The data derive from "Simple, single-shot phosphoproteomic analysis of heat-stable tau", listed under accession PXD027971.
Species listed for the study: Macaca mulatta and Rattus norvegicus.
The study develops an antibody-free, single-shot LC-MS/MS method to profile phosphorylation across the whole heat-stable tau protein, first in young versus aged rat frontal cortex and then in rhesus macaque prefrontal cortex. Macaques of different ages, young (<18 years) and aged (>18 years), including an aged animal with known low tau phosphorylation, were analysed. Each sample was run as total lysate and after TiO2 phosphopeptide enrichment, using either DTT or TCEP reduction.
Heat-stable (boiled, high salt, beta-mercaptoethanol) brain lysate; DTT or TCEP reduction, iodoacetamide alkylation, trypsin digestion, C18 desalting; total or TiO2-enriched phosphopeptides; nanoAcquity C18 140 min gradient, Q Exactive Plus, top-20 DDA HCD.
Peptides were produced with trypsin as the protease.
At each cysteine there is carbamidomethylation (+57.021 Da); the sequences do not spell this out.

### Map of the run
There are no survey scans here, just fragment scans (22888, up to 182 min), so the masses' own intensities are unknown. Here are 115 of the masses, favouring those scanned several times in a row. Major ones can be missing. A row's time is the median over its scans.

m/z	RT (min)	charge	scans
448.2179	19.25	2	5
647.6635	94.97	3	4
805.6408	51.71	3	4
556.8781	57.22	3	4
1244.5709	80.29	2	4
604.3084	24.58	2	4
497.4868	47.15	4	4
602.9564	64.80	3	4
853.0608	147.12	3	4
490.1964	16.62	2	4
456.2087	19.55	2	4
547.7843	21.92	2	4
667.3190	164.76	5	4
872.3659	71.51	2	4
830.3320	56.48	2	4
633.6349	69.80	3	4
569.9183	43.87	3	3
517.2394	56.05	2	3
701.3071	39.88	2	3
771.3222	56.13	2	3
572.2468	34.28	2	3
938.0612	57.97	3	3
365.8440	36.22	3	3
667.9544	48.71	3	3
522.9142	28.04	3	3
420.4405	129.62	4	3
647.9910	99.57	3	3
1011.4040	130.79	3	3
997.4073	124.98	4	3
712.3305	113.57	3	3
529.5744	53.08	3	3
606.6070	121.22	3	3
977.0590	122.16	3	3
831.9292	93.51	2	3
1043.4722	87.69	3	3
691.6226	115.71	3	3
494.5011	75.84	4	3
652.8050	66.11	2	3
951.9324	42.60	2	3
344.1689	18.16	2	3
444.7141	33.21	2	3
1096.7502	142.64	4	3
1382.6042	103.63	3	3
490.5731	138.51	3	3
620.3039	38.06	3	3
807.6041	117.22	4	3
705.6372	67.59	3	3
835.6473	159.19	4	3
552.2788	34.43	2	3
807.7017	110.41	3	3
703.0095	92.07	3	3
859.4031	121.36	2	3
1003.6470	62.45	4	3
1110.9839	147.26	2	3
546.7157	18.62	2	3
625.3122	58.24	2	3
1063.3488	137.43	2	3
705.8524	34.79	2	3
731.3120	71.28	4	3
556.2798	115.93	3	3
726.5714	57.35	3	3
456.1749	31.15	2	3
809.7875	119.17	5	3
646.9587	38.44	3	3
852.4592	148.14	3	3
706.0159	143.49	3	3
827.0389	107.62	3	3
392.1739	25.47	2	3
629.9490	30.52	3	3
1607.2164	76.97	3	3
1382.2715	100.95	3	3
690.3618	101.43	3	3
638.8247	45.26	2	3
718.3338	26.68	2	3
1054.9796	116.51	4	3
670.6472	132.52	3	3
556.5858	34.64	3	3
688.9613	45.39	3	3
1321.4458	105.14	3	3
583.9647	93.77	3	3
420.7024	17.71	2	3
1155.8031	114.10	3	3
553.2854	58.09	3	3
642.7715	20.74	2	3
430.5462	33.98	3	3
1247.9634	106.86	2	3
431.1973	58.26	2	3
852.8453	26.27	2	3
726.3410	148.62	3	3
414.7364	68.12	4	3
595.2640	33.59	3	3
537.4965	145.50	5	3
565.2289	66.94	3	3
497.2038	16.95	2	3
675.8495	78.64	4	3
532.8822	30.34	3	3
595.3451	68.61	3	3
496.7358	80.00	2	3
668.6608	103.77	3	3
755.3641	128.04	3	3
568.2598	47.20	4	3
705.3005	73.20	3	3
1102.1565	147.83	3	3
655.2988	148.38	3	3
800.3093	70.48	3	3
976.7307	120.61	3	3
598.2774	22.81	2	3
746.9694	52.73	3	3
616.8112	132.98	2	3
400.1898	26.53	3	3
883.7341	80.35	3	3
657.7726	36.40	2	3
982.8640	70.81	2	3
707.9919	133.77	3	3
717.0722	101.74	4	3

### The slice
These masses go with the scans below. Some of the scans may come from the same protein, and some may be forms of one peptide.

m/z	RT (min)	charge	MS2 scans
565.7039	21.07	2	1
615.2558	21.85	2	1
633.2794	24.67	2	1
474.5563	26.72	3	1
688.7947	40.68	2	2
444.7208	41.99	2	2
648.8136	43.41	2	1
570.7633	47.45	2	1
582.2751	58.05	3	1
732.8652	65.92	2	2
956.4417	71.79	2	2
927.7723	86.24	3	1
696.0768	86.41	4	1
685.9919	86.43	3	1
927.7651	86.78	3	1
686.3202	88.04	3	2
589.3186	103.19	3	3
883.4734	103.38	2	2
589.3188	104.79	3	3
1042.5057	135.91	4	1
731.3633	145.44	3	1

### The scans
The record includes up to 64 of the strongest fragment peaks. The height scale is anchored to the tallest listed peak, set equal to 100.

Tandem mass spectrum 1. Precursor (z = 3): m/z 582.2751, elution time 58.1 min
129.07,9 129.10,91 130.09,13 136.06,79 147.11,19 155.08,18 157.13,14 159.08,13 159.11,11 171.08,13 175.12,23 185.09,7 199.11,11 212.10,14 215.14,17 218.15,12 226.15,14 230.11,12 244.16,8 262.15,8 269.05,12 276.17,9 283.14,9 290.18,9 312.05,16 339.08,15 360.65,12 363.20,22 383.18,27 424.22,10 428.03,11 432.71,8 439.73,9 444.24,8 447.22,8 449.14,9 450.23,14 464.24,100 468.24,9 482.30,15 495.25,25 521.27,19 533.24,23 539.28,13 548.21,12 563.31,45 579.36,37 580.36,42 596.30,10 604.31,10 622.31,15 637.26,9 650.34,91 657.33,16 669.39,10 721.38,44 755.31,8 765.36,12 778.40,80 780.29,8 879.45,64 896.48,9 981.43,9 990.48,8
First choice: TS(ph)PTVATQTGASVTSTR, probability 0.90; alternatively T(ph)SPTVATQTGASVTSTR, probability 0.05
Source protein: Family with sequence similarity 117, member B (Fam117b, F1M8D5, Rattus norvegicus)
Interpreted peaks for the leading candidate:
129.07	internal-GA
159.08	internal-TG
171.08	b(2)-H3PO4
175.12	y(1)
199.11	internal-PT
212.10	internal-TQ-H2O
230.11	internal-TQ
269.05	b(2)
276.17	y(2)
363.20	y(3)
447.22	y(4)-NH3
449.14	b(4)-H2O
464.24	y(4)
468.24	b(5)-H3PO4
495.25	y(10)-H2O++
539.28	b(6)-H3PO4
548.21	b(5)-H2O
563.31	y(5)
637.26	b(6)
650.34	y(6)
721.38	y(7)
778.40	y(8)
879.45	y(9)
990.48	y(10)-NH3

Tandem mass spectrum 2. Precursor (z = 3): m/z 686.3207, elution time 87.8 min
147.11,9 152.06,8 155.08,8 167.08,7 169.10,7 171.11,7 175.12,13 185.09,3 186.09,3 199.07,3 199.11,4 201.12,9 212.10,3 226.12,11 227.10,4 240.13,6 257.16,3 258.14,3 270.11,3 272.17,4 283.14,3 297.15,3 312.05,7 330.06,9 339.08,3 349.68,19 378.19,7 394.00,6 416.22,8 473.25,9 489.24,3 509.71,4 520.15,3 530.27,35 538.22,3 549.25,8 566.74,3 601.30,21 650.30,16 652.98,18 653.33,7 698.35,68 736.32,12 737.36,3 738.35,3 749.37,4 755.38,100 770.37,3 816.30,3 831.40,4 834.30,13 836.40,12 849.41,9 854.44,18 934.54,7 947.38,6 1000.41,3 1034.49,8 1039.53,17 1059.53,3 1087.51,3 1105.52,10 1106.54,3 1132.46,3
First choice: N(deam)GS(ph)PTPAGALAGGAVGPAGGPGSR, probability 0.90
Source protein: Family with sequence similarity 117, member B (Fam117b, F1M8D5, Rattus norvegicus)
Interpreted peaks:
155.08	internal-GP
169.10	internal-PA
171.11	internal-AV
175.12	y(1)
186.09	internal-AGG
199.11	internal-PT
212.10	internal-GGP
226.12	internal-PAG
283.14	internal-GPAG
297.15	internal-PAGA
349.68	y(8)++
378.19	y(9)++
416.22	y(4)
473.25	y(5)
520.15	b(5)-H2O
530.27	y(6)
601.30	y(7)
698.35	y(8)
736.32	b(9)-H3PO4
737.36	y(9)-H2O
738.35	y(9)-NH3
755.38	y(9)
816.30	b(9)-H2O
834.30	b(9)
849.41	b(10)-H3PO4
854.44	y(10)
947.38	b(10)
1000.41	b(11)-H2O
1034.49	b(13)-H3PO4
1039.53	y(13)
1105.52	b(14)-H3PO4
1132.46	b(13)

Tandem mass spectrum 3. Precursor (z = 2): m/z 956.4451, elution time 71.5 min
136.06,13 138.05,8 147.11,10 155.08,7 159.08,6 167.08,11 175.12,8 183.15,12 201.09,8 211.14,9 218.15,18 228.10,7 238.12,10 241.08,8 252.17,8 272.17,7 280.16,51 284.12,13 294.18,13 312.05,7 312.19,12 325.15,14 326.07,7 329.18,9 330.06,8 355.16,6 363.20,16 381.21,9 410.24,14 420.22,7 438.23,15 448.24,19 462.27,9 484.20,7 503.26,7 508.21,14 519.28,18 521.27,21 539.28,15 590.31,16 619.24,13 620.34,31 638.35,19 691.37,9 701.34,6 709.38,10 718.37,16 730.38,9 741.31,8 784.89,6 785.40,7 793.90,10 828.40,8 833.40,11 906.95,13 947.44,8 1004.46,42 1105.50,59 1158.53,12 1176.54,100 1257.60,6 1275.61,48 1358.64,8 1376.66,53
First choice: TGS(ph)PLTVATGNDQAATEAK, probability 0.90
Source protein: SH3-containing GRB2-like protein 3-interacting protein 1 (Sgip1, P0DJJ3, Rattus norvegicus)
Interpreted peaks:
147.11	y(1)
159.08	b(2)
183.15	internal-PL-CO
201.09	internal-EA
211.14	internal-PL
218.15	y(2)
228.10	b(3)-H3PO4
294.18	internal-PLT-H2O
312.19	internal-PLT
325.15	b(4)-H3PO4
326.07	b(3)
329.18	y(3)-H2O
438.23	b(5)-H3PO4
448.24	y(4)
519.28	y(5)
539.28	b(6)-H3PO4
590.31	y(6)
619.24	b(6)-H2O
638.35	b(7)-H3PO4
701.34	y(7)-NH3
709.38	b(8)-H3PO4
718.37	y(7)
784.89	y(16)-H2O++
785.40	y(16)-H2O++ 13C
793.90	y(16)++
833.40	y(8)
947.44	y(9)
1004.46	y(10)
1105.50	y(11)
1158.53	y(12)-H2O
1176.54	y(12)
1257.60	y(13)-H2O
1275.61	y(13)
1358.64	y(14)-H2O
1376.66	y(14)

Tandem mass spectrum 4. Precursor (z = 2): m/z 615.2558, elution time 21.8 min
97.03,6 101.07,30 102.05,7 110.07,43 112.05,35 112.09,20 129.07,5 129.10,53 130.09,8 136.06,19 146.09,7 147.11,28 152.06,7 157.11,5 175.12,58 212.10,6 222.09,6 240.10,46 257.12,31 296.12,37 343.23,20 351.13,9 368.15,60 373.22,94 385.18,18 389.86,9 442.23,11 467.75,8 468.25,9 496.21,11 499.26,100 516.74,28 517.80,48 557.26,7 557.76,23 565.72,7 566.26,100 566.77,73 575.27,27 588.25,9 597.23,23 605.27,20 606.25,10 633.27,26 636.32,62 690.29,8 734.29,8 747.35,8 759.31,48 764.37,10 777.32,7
First choice: (pyro)-QQQQHGS(ph)PTR, probability 0.98
Source protein: Family with sequence similarity 117, member B (Fam117b, F1M8D5, Rattus norvegicus)
Interpreted peaks:
101.07	imm(Q)
110.07	imm(H)
112.09	imm(R-NH3)
157.11	y(1)-H2O
175.12	y(1)
212.10	a(2)
222.09	b(2)-H2O
240.10	b(2)
257.12	internal-QQ
351.13	b(3)-NH3
368.15	b(3)
373.22	y(3)
385.18	internal-QQQ
442.23	y(4)-H3PO4
496.21	b(4)
499.26	y(5)-H3PO4
566.26	p-H3PO4++
597.23	y(5)
605.27	a(5)
606.25	p-H2O++
633.27	b(5)
636.32	y(6)-H3PO4
690.29	b(6)
734.29	y(6)
759.31	b(7)-H3PO4
764.37	y(7)-H3PO4

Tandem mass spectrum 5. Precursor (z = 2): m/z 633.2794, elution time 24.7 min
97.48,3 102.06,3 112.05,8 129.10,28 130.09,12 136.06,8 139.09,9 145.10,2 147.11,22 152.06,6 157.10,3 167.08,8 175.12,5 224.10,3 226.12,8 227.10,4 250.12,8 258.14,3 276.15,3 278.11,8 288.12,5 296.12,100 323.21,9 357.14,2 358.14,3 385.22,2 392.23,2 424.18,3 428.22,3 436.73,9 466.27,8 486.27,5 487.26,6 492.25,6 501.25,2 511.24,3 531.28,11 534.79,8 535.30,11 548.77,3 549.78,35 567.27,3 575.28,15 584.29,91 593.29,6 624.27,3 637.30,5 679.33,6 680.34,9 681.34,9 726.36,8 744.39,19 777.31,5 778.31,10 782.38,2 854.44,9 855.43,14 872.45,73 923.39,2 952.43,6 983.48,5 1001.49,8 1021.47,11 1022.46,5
First choice: S(ph)PEQGRPSAEK, probability 0.99
Source protein: Family with sequence similarity 117, member B (Fam117b, F1M8D5, Rattus norvegicus)
Interpreted peaks:
102.06	imm(E)
129.10	y(1)-H2O
130.09	y(1)-NH3
147.11	y(1)
167.08	b(2)-H3PO4
227.10	internal-PE
258.14	y(2)-H2O
276.15	y(2)
288.12	internal-SAE
296.12	b(3)-H3PO4
424.18	b(4)-H3PO4
428.22	y(8)-NH3++
436.73	y(8)++
492.25	y(9)-H2O++
501.25	y(9)++
511.24	b(10)-H3PO4++
531.28	y(5)
549.78	y(10)++
584.29	p-H3PO4++
624.27	p-H2O++
637.30	b(6)-H3PO4
744.39	y(7)
854.44	y(8)-H2O
855.43	y(8)-NH3
872.45	y(8)
983.48	y(9)-H2O
1001.49	y(9)

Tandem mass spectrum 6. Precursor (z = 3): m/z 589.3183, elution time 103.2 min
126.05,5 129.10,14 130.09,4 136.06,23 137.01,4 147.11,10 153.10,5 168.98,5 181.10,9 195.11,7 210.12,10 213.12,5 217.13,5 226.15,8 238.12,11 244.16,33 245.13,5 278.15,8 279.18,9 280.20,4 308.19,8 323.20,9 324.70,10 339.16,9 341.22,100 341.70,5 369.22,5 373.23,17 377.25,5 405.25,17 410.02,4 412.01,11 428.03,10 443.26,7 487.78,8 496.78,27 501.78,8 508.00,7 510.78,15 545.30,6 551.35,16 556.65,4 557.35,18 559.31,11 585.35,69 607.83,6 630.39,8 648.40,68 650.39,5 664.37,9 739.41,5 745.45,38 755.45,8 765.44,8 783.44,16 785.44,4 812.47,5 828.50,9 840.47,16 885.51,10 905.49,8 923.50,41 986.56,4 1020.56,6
First choice: LARPFPTGT(ph)PPPLPPK, probability 0.99
Source protein: SH3-containing GRB2-like protein 3-interacting protein 1 (Sgip1, P0DJJ3, Rattus norvegicus)
Interpreted peaks:
129.10	y(1)-H2O
130.09	y(1)-NH3
147.11	y(1)
195.11	internal-PP
217.13	internal-PF-CO
226.15	y(2)-H2O
244.16	y(2)
245.13	internal-PF
308.19	internal-PPL
323.20	y(3)-H2O
324.70	y(6)++
341.22	y(3)
341.70	b(6)++
373.23	y(7)++
405.25	internal-PPPL
443.26	y(9)-H3PO4++
510.78	b(10)-H3PO4++
551.35	y(5)
556.65	p-H3PO4+++
557.35	a(5)
559.31	b(11)-H3PO4++
585.35	b(5)
607.83	b(12)-H3PO4++
648.40	y(6)
664.37	b(13)-H3PO4++
745.45	y(7)
755.45	a(7)
765.44	b(7)-H2O
783.44	b(7)
812.47	a(8)
828.50	y(8)-H3PO4
840.47	b(8)
885.51	y(9)-H3PO4
923.50	b(9)-H3PO4
986.56	y(10)-H3PO4
1020.56	b(10)-H3PO4

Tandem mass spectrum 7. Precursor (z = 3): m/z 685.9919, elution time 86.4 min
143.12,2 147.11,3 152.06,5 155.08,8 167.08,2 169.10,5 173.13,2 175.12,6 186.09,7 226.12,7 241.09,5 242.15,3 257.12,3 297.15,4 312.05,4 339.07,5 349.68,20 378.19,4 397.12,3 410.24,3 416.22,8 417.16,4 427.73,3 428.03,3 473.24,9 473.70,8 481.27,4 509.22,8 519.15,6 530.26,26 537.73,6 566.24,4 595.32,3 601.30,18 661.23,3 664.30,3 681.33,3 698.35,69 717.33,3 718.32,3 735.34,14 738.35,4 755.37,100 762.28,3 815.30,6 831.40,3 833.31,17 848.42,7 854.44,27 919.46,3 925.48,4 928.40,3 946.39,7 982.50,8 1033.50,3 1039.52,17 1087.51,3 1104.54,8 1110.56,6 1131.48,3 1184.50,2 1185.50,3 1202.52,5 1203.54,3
Compared with scan 2, this peptide measures about 0.99 Da lighter. Shared peaks include that scan's y(6), y(7), y(8), y(8)++, y(9), y(9)++, y(10) and y(13). Moved by the same mass: scan 2's b(9) to 833.31, b(10) to 946.39, b(13) to 1131.48.
First choice: NGS(ph)PTPAGALAGGAVGPAGGPGSR, probability 0.95
Source protein: Family with sequence similarity 117, member B (Fam117b, F1M8D5, Rattus norvegicus)
Interpreted peaks:
155.08	internal-GP
169.10	internal-PA
175.12	y(1)
186.09	internal-AGG
226.12	internal-PAG
241.09	b(3)-H3PO4
242.15	internal-GAL
257.12	y(6)-NH3++
297.15	internal-PAGA
339.07	b(3)
349.68	y(8)++
378.19	y(9)++
410.24	internal-PAGAL
416.22	y(4)
427.73	y(10)++
473.24	y(5)
481.27	internal-PAGALA
519.15	b(5)-H2O
530.26	y(6)
601.30	y(7)
664.30	b(8)-H3PO4
681.33	y(8)-NH3
698.35	y(8)
735.34	b(9)-H3PO4
738.35	y(9)-NH3
755.37	y(9)
762.28	b(8)
815.30	b(9)-H2O
833.31	b(9)
848.42	b(10)-H3PO4
854.44	y(10)
919.46	b(11)-H3PO4
925.48	y(11)
946.39	b(10)
982.50	y(12)
1033.50	b(13)-H3PO4
1039.52	y(13)
1104.54	b(14)-H3PO4
1110.56	y(14)
1131.48	b(13)
1184.50	b(14)-H2O
1202.52	b(14)

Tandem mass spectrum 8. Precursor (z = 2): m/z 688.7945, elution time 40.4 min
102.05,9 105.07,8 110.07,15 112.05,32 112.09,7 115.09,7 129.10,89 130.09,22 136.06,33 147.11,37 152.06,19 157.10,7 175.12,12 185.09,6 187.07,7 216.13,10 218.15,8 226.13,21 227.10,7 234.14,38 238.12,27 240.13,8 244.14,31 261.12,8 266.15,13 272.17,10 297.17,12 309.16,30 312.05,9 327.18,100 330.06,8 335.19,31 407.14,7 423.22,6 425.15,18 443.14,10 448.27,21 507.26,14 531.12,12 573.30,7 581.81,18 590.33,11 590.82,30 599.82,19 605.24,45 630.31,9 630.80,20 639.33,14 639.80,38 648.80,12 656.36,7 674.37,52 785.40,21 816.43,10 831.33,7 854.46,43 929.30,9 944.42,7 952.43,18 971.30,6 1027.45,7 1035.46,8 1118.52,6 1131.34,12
First choice: RST(ph)PT(ph)PELTSK, probability 0.85; alternatively RS(ph)TPT(ph)PELTSK, probability 0.15
Source protein: SH3-containing GRB2-like protein 3-interacting protein 1 (Sgip1, P0DJJ3, Rattus norvegicus)
Interpreted peaks for the leading candidate:
102.05	imm(E)
112.09	imm(R-NH3)
129.10	y(1)-H2O
130.09	y(1)-NH3
147.11	y(1)
216.13	y(2)-H2O
226.13	b(2)-H2O
227.10	internal-PE
234.14	y(2)
244.14	b(2)
327.18	b(3)-H3PO4
335.19	y(3)
407.14	b(3)-H2O
425.15	b(3)
448.27	y(4)
605.24	b(5)-H3PO4
639.80	p-H3PO4++
656.36	y(6)-H2O
674.37	y(6)
831.33	b(7)-H3PO4
854.46	y(8)-H3PO4
929.30	b(7)
944.42	b(8)-H3PO4
952.43	y(8)
1035.46	y(9)-H3PO4

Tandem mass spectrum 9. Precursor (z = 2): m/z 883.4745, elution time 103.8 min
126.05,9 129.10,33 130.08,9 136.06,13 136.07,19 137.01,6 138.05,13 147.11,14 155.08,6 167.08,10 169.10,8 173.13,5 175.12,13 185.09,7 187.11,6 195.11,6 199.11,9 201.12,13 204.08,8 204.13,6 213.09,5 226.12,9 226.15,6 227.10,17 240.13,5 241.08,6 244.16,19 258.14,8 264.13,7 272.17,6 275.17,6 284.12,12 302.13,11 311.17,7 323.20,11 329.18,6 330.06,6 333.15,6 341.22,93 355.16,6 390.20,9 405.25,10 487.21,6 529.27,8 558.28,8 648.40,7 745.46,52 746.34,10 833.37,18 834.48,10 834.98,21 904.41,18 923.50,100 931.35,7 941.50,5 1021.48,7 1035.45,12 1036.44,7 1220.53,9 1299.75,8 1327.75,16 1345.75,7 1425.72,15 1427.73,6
The same neutral mass as scan 6, at another charge. The peaks in common include scan 6's y(1), y(2), y(3), y(6) and y(7).
First choice: LARPFPTGT(ph)PPPLPPK, probability 0.70; alternatively LARPFPT(ph)GTPPPLPPK, probability 0.15
Source protein: SH3-containing GRB2-like protein 3-interacting protein 1 (Sgip1, P0DJJ3, Rattus norvegicus)
Interpreted peaks for the leading candidate:
129.10	y(1)-H2O
130.08	y(1)-NH3
147.11	y(1)
195.11	internal-PP
199.11	internal-PT
226.15	y(2)-H2O
244.16	y(2)
323.20	y(3)-H2O
341.22	y(3)
405.25	internal-PPPL
648.40	y(6)
745.46	y(7)
834.48	p-H3PO4++
923.50	b(9)-H3PO4
1021.48	b(9)
1327.75	b(13)-H3PO4
1425.72	b(13)

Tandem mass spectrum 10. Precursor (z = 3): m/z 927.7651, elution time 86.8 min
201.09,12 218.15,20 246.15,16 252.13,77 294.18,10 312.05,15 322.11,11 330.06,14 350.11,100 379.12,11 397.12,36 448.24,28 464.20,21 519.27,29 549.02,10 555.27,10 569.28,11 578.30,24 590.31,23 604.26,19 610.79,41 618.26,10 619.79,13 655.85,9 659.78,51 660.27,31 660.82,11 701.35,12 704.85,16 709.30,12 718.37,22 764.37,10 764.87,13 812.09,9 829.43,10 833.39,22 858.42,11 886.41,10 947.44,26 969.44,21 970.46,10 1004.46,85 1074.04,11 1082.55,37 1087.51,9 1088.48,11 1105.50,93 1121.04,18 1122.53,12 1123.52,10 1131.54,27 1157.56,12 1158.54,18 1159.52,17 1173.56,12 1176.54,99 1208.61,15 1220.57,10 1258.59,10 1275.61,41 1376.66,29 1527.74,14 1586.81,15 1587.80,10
Against scan 3, the neutral mass is about 869.40 Da heavier. The peaks in common include scan 3's y(7), y(8), y(9), y(10), y(11), y(12), y(13) and y(14).
First choice: AVPAT(ph)PPRTGS(ph)PLTVATGNDQAATEAK, probability 0.95
Source protein: SH3-containing GRB2-like protein 3-interacting protein 1 (Sgip1, P0DJJ3, Rattus norvegicus)
Interpreted peaks:
201.09	internal-EA
218.15	y(2)
350.11	internal-PAT(ph)
448.24	y(4)
519.27	y(5)
590.31	y(6)
701.35	y(7)-NH3
704.85	b(14)-H3PO4++
718.37	y(7)
833.39	y(8)
947.44	y(9)
1004.46	y(10)
1082.55	y(22)-H3PO4++
1088.48	y(11)-NH3
1105.50	y(11)
1122.53	y(22)-H2O++
1131.54	y(22)++
1158.54	y(12)-H2O
1159.52	y(12)-NH3
1176.54	y(12)
1275.61	y(13)
1376.66	y(14)

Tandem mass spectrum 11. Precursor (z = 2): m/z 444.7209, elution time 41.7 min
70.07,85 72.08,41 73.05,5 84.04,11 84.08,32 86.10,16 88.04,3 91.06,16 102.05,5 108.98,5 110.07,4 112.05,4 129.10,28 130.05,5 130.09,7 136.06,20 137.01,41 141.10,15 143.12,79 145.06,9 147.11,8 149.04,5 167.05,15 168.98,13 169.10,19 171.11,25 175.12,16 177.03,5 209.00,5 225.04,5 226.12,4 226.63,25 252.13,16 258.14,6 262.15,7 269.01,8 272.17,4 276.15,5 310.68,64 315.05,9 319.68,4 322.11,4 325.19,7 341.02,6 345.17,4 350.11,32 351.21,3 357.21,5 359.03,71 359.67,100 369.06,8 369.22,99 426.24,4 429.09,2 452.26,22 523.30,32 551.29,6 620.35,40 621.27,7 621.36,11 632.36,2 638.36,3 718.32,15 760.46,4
First choice: AVPAT(ph)PPR, probability 0.99
Source protein: SH3-containing GRB2-like protein 3-interacting protein 1 (Sgip1, P0DJJ3, Rattus norvegicus)
Interpreted peaks:
70.07	imm(P)
72.08	imm(V)
141.10	internal-PA-CO
143.12	a(2)
169.10	internal-PA
171.11	b(2)
175.12	y(1)
226.63	y(4)-H3PO4++
262.15	y(5)-H3PO4++
272.17	y(2)
310.68	y(6)-H3PO4++
350.11	internal-PAT(ph)
351.21	y(3)-H2O
359.67	y(6)++
369.22	y(3)
452.26	y(4)-H3PO4
523.30	y(5)-H3PO4
620.35	y(6)-H3PO4
621.27	y(5)
718.32	y(6)

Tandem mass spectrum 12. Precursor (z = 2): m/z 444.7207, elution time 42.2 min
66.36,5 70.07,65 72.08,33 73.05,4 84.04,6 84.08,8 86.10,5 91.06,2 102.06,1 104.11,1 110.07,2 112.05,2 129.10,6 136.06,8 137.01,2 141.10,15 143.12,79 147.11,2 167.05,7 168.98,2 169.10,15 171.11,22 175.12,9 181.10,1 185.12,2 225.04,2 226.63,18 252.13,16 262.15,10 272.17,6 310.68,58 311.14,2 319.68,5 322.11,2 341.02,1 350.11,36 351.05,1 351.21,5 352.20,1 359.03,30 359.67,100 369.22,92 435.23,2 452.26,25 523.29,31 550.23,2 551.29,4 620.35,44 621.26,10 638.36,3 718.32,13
The same precursor as scan 11. Shared peaks include that scan's b(2), y(1), y(2), y(3), y(6) and y(6)++.
First choice: AVPAT(ph)PPR, probability 0.99
Source protein: SH3-containing GRB2-like protein 3-interacting protein 1 (Sgip1, P0DJJ3, Rattus norvegicus)
Interpreted peaks:
70.07	imm(P)
72.08	imm(V)
141.10	internal-PA-CO
143.12	a(2)
169.10	internal-PA
171.11	b(2)
175.12	y(1)
226.63	y(4)-H3PO4++
262.15	y(5)-H3PO4++
272.17	y(2)
310.68	y(6)-H3PO4++
350.11	internal-PAT(ph)
351.21	y(3)-H2O
352.20	y(3)-NH3
359.67	y(6)++
369.22	y(3)
452.26	y(4)-H3PO4
523.29	y(5)-H3PO4
550.23	y(4)
620.35	y(6)-H3PO4
718.32	y(6)

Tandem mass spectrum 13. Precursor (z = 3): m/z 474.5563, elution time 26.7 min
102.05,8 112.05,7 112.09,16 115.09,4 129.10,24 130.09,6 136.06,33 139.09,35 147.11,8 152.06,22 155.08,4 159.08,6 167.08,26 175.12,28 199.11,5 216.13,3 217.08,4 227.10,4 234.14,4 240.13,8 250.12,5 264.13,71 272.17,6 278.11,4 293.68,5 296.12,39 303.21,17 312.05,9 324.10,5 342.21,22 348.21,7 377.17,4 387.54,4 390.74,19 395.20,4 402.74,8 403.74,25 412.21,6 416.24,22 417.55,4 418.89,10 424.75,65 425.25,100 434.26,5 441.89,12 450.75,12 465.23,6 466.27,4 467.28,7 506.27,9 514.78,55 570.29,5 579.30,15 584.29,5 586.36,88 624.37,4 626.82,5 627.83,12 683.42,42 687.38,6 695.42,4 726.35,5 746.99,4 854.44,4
Relative to scan 5, this peptide measures about 156.10 Da heavier. Moved by the same mass, divided by the ion's charge: that scan's y(1) to 303.21 (y(2) here), y(5) to 687.38 (y(6) here), y(8)++ to 514.78 (y(9)++ here), y(9)++ to 579.30 (y(10)++ here), y(10)++ to 627.83 (y(11)++ here).
First choice: S(ph)PEQGRPSAEKR, probability 0.99
Source protein: Family with sequence similarity 117, member B (Fam117b, F1M8D5, Rattus norvegicus)
Interpreted peaks:
102.05	imm(E)
112.09	imm(R-NH3)
167.08	b(2)-H3PO4
175.12	y(1)
296.12	b(3)-H3PO4
303.21	y(2)
418.89	y(11)+++
441.89	p-H3PO4+++
450.75	y(8)++
506.27	y(9)-NH3++
514.78	y(9)++
570.29	y(10)-H2O++
579.30	y(10)++
627.83	y(11)++
687.38	y(6)

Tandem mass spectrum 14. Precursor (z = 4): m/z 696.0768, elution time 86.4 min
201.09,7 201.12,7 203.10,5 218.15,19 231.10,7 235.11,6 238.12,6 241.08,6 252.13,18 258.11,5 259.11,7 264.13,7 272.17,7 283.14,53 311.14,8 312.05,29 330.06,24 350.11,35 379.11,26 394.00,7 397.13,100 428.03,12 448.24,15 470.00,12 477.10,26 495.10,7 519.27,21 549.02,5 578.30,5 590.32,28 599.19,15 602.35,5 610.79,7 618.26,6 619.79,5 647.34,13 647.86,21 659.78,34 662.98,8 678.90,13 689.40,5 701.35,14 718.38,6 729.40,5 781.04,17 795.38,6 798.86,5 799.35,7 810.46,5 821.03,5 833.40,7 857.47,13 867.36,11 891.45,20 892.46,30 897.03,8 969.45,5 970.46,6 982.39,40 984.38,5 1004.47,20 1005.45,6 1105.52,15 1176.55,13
Same neutral mass as scan 10, in a different charge state and at about the same time. Shared peaks include scan 10's y(4), y(5), y(6), y(7), y(8), y(10), y(11) and y(12).
First choice: AVPAT(ph)PPRTGS(ph)PLTVATGNDQAATEAK, probability 0.60; alternatively AVPATPPRT(ph)GS(ph)PLTVATGNDQAATEAK, probability 0.10; alternatively AVPATPPRTGS(ph)PLT(ph)VATGNDQAATEAK, probability 0.10; alternatively AVPAT(ph)PPRT(ph)GSPLTVATGNDQAATEAK, probability 0.05
Source protein: SH3-containing GRB2-like protein 3-interacting protein 1 (Sgip1, P0DJJ3, Rattus norvegicus)
Interpreted peaks for the leading candidate:
201.12	y(2)-NH3
218.15	y(2)
448.24	y(4)
519.27	y(5)
590.32	y(6)
701.35	y(7)-NH3
718.38	y(7)
833.40	y(8)
1004.47	y(10)
1105.52	y(11)
1176.55	y(12)

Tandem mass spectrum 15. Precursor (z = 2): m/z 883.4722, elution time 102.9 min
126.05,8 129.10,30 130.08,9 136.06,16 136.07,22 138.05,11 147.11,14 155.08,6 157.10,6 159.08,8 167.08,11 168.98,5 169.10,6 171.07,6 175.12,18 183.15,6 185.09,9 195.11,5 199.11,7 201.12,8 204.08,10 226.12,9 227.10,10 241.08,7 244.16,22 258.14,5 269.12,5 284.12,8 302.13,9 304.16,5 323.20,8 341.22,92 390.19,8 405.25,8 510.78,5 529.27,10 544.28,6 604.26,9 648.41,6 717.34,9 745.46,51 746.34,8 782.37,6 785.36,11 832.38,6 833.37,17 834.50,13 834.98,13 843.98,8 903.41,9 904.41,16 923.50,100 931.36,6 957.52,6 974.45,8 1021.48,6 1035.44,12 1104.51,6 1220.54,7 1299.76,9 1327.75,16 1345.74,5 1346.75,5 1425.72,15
The same neutral mass as scan 6, at another charge and at about the same time. Shared peaks include that scan's y(1), y(2), y(3), y(6) and y(7).
First choice: LARPFPTGT(ph)PPPLPPK, probability 0.70; alternatively LARPFPT(ph)GTPPPLPPK, probability 0.15
Source protein: SH3-containing GRB2-like protein 3-interacting protein 1 (Sgip1, P0DJJ3, Rattus norvegicus)
Interpreted peaks for the leading candidate:
129.10	y(1)-H2O
130.08	y(1)-NH3
147.11	y(1)
159.08	internal-TG
195.11	internal-PP
199.11	internal-PT
244.16	y(2)
323.20	y(3)-H2O
341.22	y(3)
405.25	internal-PPPL
510.78	b(10)-H3PO4++
648.41	y(6)
745.46	y(7)
923.50	b(9)-H3PO4
1021.48	b(9)
1327.75	b(13)-H3PO4
1425.72	b(13)

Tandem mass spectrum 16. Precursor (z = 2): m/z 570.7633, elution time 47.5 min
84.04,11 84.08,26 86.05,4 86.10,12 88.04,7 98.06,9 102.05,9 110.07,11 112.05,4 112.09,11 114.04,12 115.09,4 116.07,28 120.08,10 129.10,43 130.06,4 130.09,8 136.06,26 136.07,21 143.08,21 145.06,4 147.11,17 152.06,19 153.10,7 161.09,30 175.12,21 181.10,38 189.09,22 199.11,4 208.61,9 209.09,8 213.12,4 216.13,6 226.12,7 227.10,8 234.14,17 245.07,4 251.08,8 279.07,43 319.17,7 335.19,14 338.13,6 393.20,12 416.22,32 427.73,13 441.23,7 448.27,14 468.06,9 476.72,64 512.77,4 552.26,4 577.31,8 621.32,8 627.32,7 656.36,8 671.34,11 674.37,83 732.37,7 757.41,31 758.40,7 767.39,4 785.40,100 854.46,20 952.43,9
Against scan 8, this peptide measures about 236.06 Da lighter. Shared peaks include scan 8's y(1), y(2), y(3), y(4), y(6) and y(8). Shifted by that mass: that scan's b(3) to 189.09 (b(2) here).
First choice: STPT(ph)PELTSK, probability 0.99
Source protein: SH3-containing GRB2-like protein 3-interacting protein 1 (Sgip1, P0DJJ3, Rattus norvegicus)
Interpreted peaks:
84.04	imm(E-H2O)
84.08	imm(K-NH3)
86.10	imm(L/I)
102.05	imm(E)
129.10	y(1)-H2O
130.09	y(1)-NH3
147.11	y(1)
161.09	a(2)
189.09	b(2)
216.13	y(2)-H2O
234.14	y(2)
335.19	y(3)
427.73	y(8)-H3PO4++
441.23	internal-PELT
448.27	y(4)
476.72	y(8)++
577.31	y(5)
656.36	y(6)-H2O
674.37	y(6)
757.41	y(7)-H3PO4
854.46	y(8)-H3PO4
952.43	y(8)

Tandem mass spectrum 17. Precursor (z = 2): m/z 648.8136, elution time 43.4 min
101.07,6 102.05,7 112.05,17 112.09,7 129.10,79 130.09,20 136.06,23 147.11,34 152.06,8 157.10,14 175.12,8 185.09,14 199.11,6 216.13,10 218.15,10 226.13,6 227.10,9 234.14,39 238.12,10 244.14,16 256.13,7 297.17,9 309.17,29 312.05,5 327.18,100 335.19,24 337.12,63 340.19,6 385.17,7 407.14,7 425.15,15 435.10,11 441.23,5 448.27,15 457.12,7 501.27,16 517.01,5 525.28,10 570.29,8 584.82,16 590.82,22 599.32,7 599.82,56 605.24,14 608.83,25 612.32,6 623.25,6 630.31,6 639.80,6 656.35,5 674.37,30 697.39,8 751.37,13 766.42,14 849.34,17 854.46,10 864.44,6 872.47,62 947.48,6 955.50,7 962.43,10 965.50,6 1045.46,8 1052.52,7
Compared with scan 8, the neutral mass is about 79.96 Da lighter. The peaks in common include that scan's b(2), b(3), y(1), y(2), y(3), y(4) and y(6). Moved by the same mass: that scan's b(7) to 849.34, y(8) to 872.47.
First choice: RST(ph)PTPELTSK, probability 0.80; alternatively RS(ph)TPTPELTSK, probability 0.15
Source protein: SH3-containing GRB2-like protein 3-interacting protein 1 (Sgip1, P0DJJ3, Rattus norvegicus)
Interpreted peaks for the leading candidate:
102.05	imm(E)
112.09	imm(R-NH3)
129.10	y(1)-H2O
130.09	y(1)-NH3
147.11	y(1)
199.11	internal-PT
216.13	y(2)-H2O
226.13	b(2)-H2O
227.10	internal-PE
234.14	y(2)
244.14	b(2)
327.18	b(3)-H3PO4
335.19	y(3)
340.19	internal-PEL
407.14	b(3)-H2O
425.15	b(3)
441.23	internal-TPEL
448.27	y(4)
525.28	b(5)-H3PO4
599.82	p-H3PO4++
605.24	b(5)-H2O
623.25	b(5)
639.80	p-H2O++
656.35	y(6)-H2O
674.37	y(6)
751.37	b(7)-H3PO4
849.34	b(7)
854.46	y(8)-H2O
872.47	y(8)
955.50	y(9)-H3PO4
962.43	b(8)
965.50	b(9)-H3PO4
1045.46	b(9)-H2O

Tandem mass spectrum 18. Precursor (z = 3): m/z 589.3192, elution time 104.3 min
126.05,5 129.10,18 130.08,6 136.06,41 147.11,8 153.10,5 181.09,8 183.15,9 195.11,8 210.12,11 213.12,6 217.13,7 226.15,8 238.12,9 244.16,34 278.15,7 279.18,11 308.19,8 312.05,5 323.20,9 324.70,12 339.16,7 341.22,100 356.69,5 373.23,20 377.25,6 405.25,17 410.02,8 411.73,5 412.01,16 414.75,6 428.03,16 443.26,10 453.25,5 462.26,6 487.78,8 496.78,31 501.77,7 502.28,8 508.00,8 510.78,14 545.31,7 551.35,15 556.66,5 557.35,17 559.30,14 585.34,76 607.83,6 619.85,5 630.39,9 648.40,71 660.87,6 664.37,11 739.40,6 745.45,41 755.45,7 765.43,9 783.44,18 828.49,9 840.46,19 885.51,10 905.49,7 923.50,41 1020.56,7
The same precursor as scan 6. The peaks in common include scan 6's y(1), y(2), y(3), y(5), y(6), y(6)++, y(7) and y(7)++.
First choice: LARPFPTGT(ph)PPPLPPK, probability 0.99
Source protein: SH3-containing GRB2-like protein 3-interacting protein 1 (Sgip1, P0DJJ3, Rattus norvegicus)
Interpreted peaks:
129.10	y(1)-H2O
130.08	y(1)-NH3
147.11	y(1)
195.11	internal-PP
226.15	y(2)-H2O
244.16	y(2)
308.19	internal-PPL
323.20	y(3)-H2O
324.70	y(6)++
341.22	y(3)
373.23	y(7)++
405.25	internal-PPPL
411.73	b(8)-H2O++
414.75	y(8)-H3PO4++
443.26	y(9)-H3PO4++
462.26	b(9)-H3PO4++
510.78	b(10)-H3PO4++
551.35	y(5)
556.66	p-H3PO4+++
557.35	a(5)
559.30	b(11)-H3PO4++
585.34	b(5)
607.83	b(12)-H3PO4++
648.40	y(6)
664.37	b(13)-H3PO4++
745.45	y(7)
755.45	a(7)
765.43	b(7)-H2O
783.44	b(7)
828.49	y(8)-H3PO4
840.46	b(8)
885.51	y(9)-H3PO4
923.50	b(9)-H3PO4
1020.56	b(10)-H3PO4

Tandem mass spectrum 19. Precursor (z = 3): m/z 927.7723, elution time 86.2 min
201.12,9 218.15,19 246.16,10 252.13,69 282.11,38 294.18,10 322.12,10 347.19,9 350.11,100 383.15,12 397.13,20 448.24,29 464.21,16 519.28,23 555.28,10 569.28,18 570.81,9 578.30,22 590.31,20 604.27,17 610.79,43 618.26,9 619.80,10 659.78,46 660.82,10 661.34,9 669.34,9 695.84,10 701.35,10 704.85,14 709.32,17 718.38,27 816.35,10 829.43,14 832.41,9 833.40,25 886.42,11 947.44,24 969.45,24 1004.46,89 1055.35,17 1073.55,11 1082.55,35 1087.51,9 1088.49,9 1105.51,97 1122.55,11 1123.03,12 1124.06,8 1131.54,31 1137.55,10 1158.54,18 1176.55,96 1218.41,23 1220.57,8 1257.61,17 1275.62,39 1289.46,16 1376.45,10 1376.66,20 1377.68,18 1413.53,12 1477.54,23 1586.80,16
The same precursor as scan 10. Shared peaks include scan 10's y(8), y(9), y(10), y(11), y(12), y(13), y(14) and y(22)++.
First choice: AVPAT(ph)PPRTGS(ph)PLTVATGNDQAATEAK, probability 0.85; alternatively AVPAT(ph)PPRT(ph)GSPLTVATGNDQAATEAK, probability 0.05
Source protein: SH3-containing GRB2-like protein 3-interacting protein 1 (Sgip1, P0DJJ3, Rattus norvegicus)
Interpreted peaks for the leading candidate:
201.12	y(2)-NH3
218.15	y(2)
347.19	y(3)
350.11	internal-PAT(ph)
448.24	y(4)
519.28	y(5)
590.31	y(6)
701.35	y(7)-NH3
704.85	b(14)-H3PO4++
718.38	y(7)
833.40	y(8)
947.44	y(9)
1004.46	y(10)
1082.55	y(22)-H3PO4++
1087.51	y(11)-H2O
1088.49	y(11)-NH3
1105.51	y(11)
1123.03	y(22)-NH3++
1131.54	y(22)++
1158.54	y(12)-H2O
1176.55	y(12)
1257.61	y(13)-H2O
1275.62	y(13)
1376.66	y(14)
1586.80	y(16)

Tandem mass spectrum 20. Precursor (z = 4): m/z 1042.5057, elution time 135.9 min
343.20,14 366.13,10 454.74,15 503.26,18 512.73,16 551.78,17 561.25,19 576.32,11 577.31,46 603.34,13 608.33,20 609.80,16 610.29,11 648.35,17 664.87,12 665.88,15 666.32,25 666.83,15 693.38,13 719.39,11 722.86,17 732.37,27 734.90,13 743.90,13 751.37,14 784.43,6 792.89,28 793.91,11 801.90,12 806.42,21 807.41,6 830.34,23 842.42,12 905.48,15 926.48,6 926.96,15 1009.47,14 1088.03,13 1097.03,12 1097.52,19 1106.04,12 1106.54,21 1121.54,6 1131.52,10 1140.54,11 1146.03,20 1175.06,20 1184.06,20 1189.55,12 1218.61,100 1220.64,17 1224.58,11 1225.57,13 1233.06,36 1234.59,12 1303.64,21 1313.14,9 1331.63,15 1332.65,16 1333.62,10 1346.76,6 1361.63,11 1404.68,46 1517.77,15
First choice: SS(ph)PPRPQPPPPLLGTVSSPSSS(ph)PTHLWPSEVSAAPHPAR via the M+1 peak, probability 0.50; alternatively SS(ph)PPRPQPPPPLLGTVSS(ph)PSSSPTHLWPSEVSAAPHPAR via the M+1 peak, probability 0.15; alternatively SS(ph)PPRPQPPPPLLGTVSSPSS(ph)SPTHLWPSEVSAAPHPAR via the M+1 peak, probability 0.10; alternatively SS(ph)PPRPQPPPPLLGTVSSPS(ph)SSPTHLWPSEVSAAPHPAR via the M+1 peak, probability 0.10
Source protein: Family with sequence similarity 117, member B (Fam117b, F1M8D5, Rattus norvegicus)
Interpreted peaks for the leading candidate:
343.20	y(3)
512.73	b(9)++
561.25	b(10)++
576.32	internal-PPRPQ
577.31	y(5)
609.80	y(12)++
648.35	y(6)
666.32	b(12)++
719.39	y(7)
722.86	b(13)++
732.37	b(7)-H3PO4
751.37	b(14)++
792.89	b(15)-H2O++
801.90	b(15)++
806.42	y(8)
830.34	b(7)
842.42	b(16)-H2O++
905.48	y(9)
926.48	b(9)-H3PO4
926.96	y(17)++
1097.03	y(21)-H3PO4++
1140.54	y(22)-H3PO4++
1146.03	y(21)++
1184.06	y(23)-H3PO4++
1189.55	y(22)++
1218.61	y(12)
1233.06	y(23)++
1303.64	a(12)
1331.63	b(12)
1332.65	b(26)-H3PO4++
1346.76	b(13)-H3PO4
1361.63	y(26)++
1404.68	y(13)
1517.77	y(14)

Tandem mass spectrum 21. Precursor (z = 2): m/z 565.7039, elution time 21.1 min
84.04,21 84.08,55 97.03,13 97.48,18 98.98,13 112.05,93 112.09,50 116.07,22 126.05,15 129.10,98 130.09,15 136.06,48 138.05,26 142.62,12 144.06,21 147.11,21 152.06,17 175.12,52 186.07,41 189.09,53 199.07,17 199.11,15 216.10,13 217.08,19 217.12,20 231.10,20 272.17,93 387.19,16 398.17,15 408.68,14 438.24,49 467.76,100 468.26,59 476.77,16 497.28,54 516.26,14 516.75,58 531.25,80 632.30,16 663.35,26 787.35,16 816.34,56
First choice: DTDS(ph)TGSPDR, probability 0.90
Source protein: SH3-containing GRB2-like protein 3-interacting protein 1 (Sgip1, P0DJJ3, Rattus norvegicus)
Interpreted peaks:
112.09	imm(R-NH3)
175.12	y(1)
189.09	a(2)
199.07	b(2)-H2O
217.08	b(2)
387.19	y(3)
408.68	y(8)-H3PO4++
531.25	y(5)
632.30	y(6)
816.34	y(8)-H3PO4

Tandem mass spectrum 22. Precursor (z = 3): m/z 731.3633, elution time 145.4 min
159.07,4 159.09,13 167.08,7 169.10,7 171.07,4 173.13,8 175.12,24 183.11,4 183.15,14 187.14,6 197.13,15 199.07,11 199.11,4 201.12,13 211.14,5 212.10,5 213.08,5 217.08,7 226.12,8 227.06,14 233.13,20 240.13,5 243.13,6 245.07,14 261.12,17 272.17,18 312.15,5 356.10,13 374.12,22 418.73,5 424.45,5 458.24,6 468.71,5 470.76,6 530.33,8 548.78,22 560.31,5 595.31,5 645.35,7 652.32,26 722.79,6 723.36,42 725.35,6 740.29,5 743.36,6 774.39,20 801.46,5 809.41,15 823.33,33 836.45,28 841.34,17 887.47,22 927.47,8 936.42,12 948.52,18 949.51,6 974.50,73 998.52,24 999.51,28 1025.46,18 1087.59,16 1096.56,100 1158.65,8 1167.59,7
First choice: RTS(ph)SLDTLAAPYLAGHWPR, probability 0.40; alternatively RTSS(ph)LDTLAAPYLAGHWPR, probability 0.40; alternatively RT(ph)SSLDTLAAPYLAGHWPR, probability 0.20
Source protein: Family with sequence similarity 117, member B (Fam117b, F1M8D5, Rattus norvegicus)
Interpreted peaks for the leading candidate:
159.09	imm(W)
169.10	internal-AP
173.13	internal-SL-CO
175.12	y(1)
183.11	internal-SL-H2O
199.07	internal-DT-H2O
201.12	internal-SL
213.08	b(3)++
217.08	internal-DT
233.13	internal-PY-CO
240.13	internal-AAP
261.12	internal-PY
272.17	y(2)
418.73	y(7)++
458.24	y(3)
468.71	b(8)-H2O++
548.78	y(9)++
595.31	y(4)
652.32	y(5)
723.36	y(6)
725.35	p-H2O+++
740.29	b(6)
743.36	b(7)-H3PO4
823.33	b(7)-H2O
836.45	y(7)
841.34	b(7)
927.47	b(9)-H3PO4
936.42	b(8)-H2O
998.52	b(10)-H3PO4
999.51	y(8)
1025.46	b(9)
1096.56	y(9)
1167.59	y(10)

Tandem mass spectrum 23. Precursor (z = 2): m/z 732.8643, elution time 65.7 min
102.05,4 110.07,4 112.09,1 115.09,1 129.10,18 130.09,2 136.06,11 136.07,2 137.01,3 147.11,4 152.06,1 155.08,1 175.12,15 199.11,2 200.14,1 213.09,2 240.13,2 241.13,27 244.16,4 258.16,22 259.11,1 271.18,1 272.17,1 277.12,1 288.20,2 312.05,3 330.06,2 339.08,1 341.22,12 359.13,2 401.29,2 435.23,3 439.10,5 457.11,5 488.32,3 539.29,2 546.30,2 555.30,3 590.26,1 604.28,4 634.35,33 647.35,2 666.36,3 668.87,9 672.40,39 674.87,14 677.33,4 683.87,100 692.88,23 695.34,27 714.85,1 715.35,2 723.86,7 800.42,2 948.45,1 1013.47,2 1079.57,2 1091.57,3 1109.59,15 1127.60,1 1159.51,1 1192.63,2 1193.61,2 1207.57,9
First choice: TRPPSSS(ph)PSSIIR, probability 0.95
Source protein: Family with sequence similarity 117, member B (Fam117b, F1M8D5, Rattus norvegicus)
Interpreted peaks:
112.09	imm(R-NH3)
175.12	y(1)
241.13	b(2)-NH3
258.16	b(2)
271.18	y(2)-NH3
288.20	y(2)
401.29	y(3)
488.32	y(4)
539.29	b(5)
555.30	y(11)-H3PO4++
604.28	y(11)++
672.40	y(6)
683.87	p-H3PO4++
695.34	b(7)-H3PO4
723.86	p-H2O++
1109.59	y(11)-H3PO4
1159.51	b(11)-H2O
1192.63	b(12)-H3PO4
1207.57	y(11)

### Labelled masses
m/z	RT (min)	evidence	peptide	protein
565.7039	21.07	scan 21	DTDS(ph)TGSPDR	Sgip1
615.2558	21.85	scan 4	(pyro)-QQQQHGS(ph)PTR	Fam117b
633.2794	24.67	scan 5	S(ph)PEQGRPSAEK	Fam117b
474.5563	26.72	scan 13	S(ph)PEQGRPSAEKR	Fam117b
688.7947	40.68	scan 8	RST(ph)PT(ph)PELTSK (site uncertain)	Sgip1
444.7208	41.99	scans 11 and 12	AVPAT(ph)PPR	Sgip1
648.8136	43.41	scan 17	RST(ph)PTPELTSK (site uncertain)	Sgip1
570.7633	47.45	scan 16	STPT(ph)PELTSK	Sgip1
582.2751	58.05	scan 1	TS(ph)PTVATQTGASVTSTR (site uncertain)	Fam117b
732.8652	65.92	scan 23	TRPPSSS(ph)PSSIIR	Fam117b
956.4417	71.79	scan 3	TGS(ph)PLTVATGNDQAATEAK	Sgip1
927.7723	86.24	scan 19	AVPAT(ph)PPRTGS(ph)PLTVATGNDQAATEAK (site uncertain)	Sgip1
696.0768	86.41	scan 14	AVPAT(ph)PPRTGS(ph)PLTVATGNDQAATEAK (site uncertain)	Sgip1
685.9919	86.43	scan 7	NGS(ph)PTPAGALAGGAVGPAGGPGSR	Fam117b
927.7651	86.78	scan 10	AVPAT(ph)PPRTGS(ph)PLTVATGNDQAATEAK	Sgip1
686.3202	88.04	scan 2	N(deam)GS(ph)PTPAGALAGGAVGPAGGPGSR	Fam117b
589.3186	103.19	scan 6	LARPFPTGT(ph)PPPLPPK	Sgip1
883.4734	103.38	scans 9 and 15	LARPFPTGT(ph)PPPLPPK (site uncertain)	Sgip1
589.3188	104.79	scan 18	LARPFPTGT(ph)PPPLPPK	Sgip1
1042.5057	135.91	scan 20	SS(ph)PPRPQPPPPLLGTVSSPSSS(ph)PTHLWPSEVSAAPHPAR via the M+1 peak (site uncertain)	Fam117b
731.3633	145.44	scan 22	RTS(ph)SLDTLAAPYLAGHWPR (site uncertain)	Fam117b

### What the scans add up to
- Scans 1, 2, 4, 5, 7, 13, 20, 22 and 23: 8 peptides of Family with sequence similarity 117, member B (Fam117b, F1M8D5, Rattus norvegicus). These scans cover residues 8-31, 45-54, 100-116, 130-168, 175-186 and 199-230 of its 584 residues.
- Scans 3, 6, 8, 9, 10, 11, 12, 14, 15, 16, 17, 18, 19 and 21: 7 peptides of SH3-containing GRB2-like protein 3-interacting protein 1 (Sgip1, P0DJJ3, Rattus norvegicus). These scans cover residues 21-30, 178-188 and 239-281 of its 827 residues.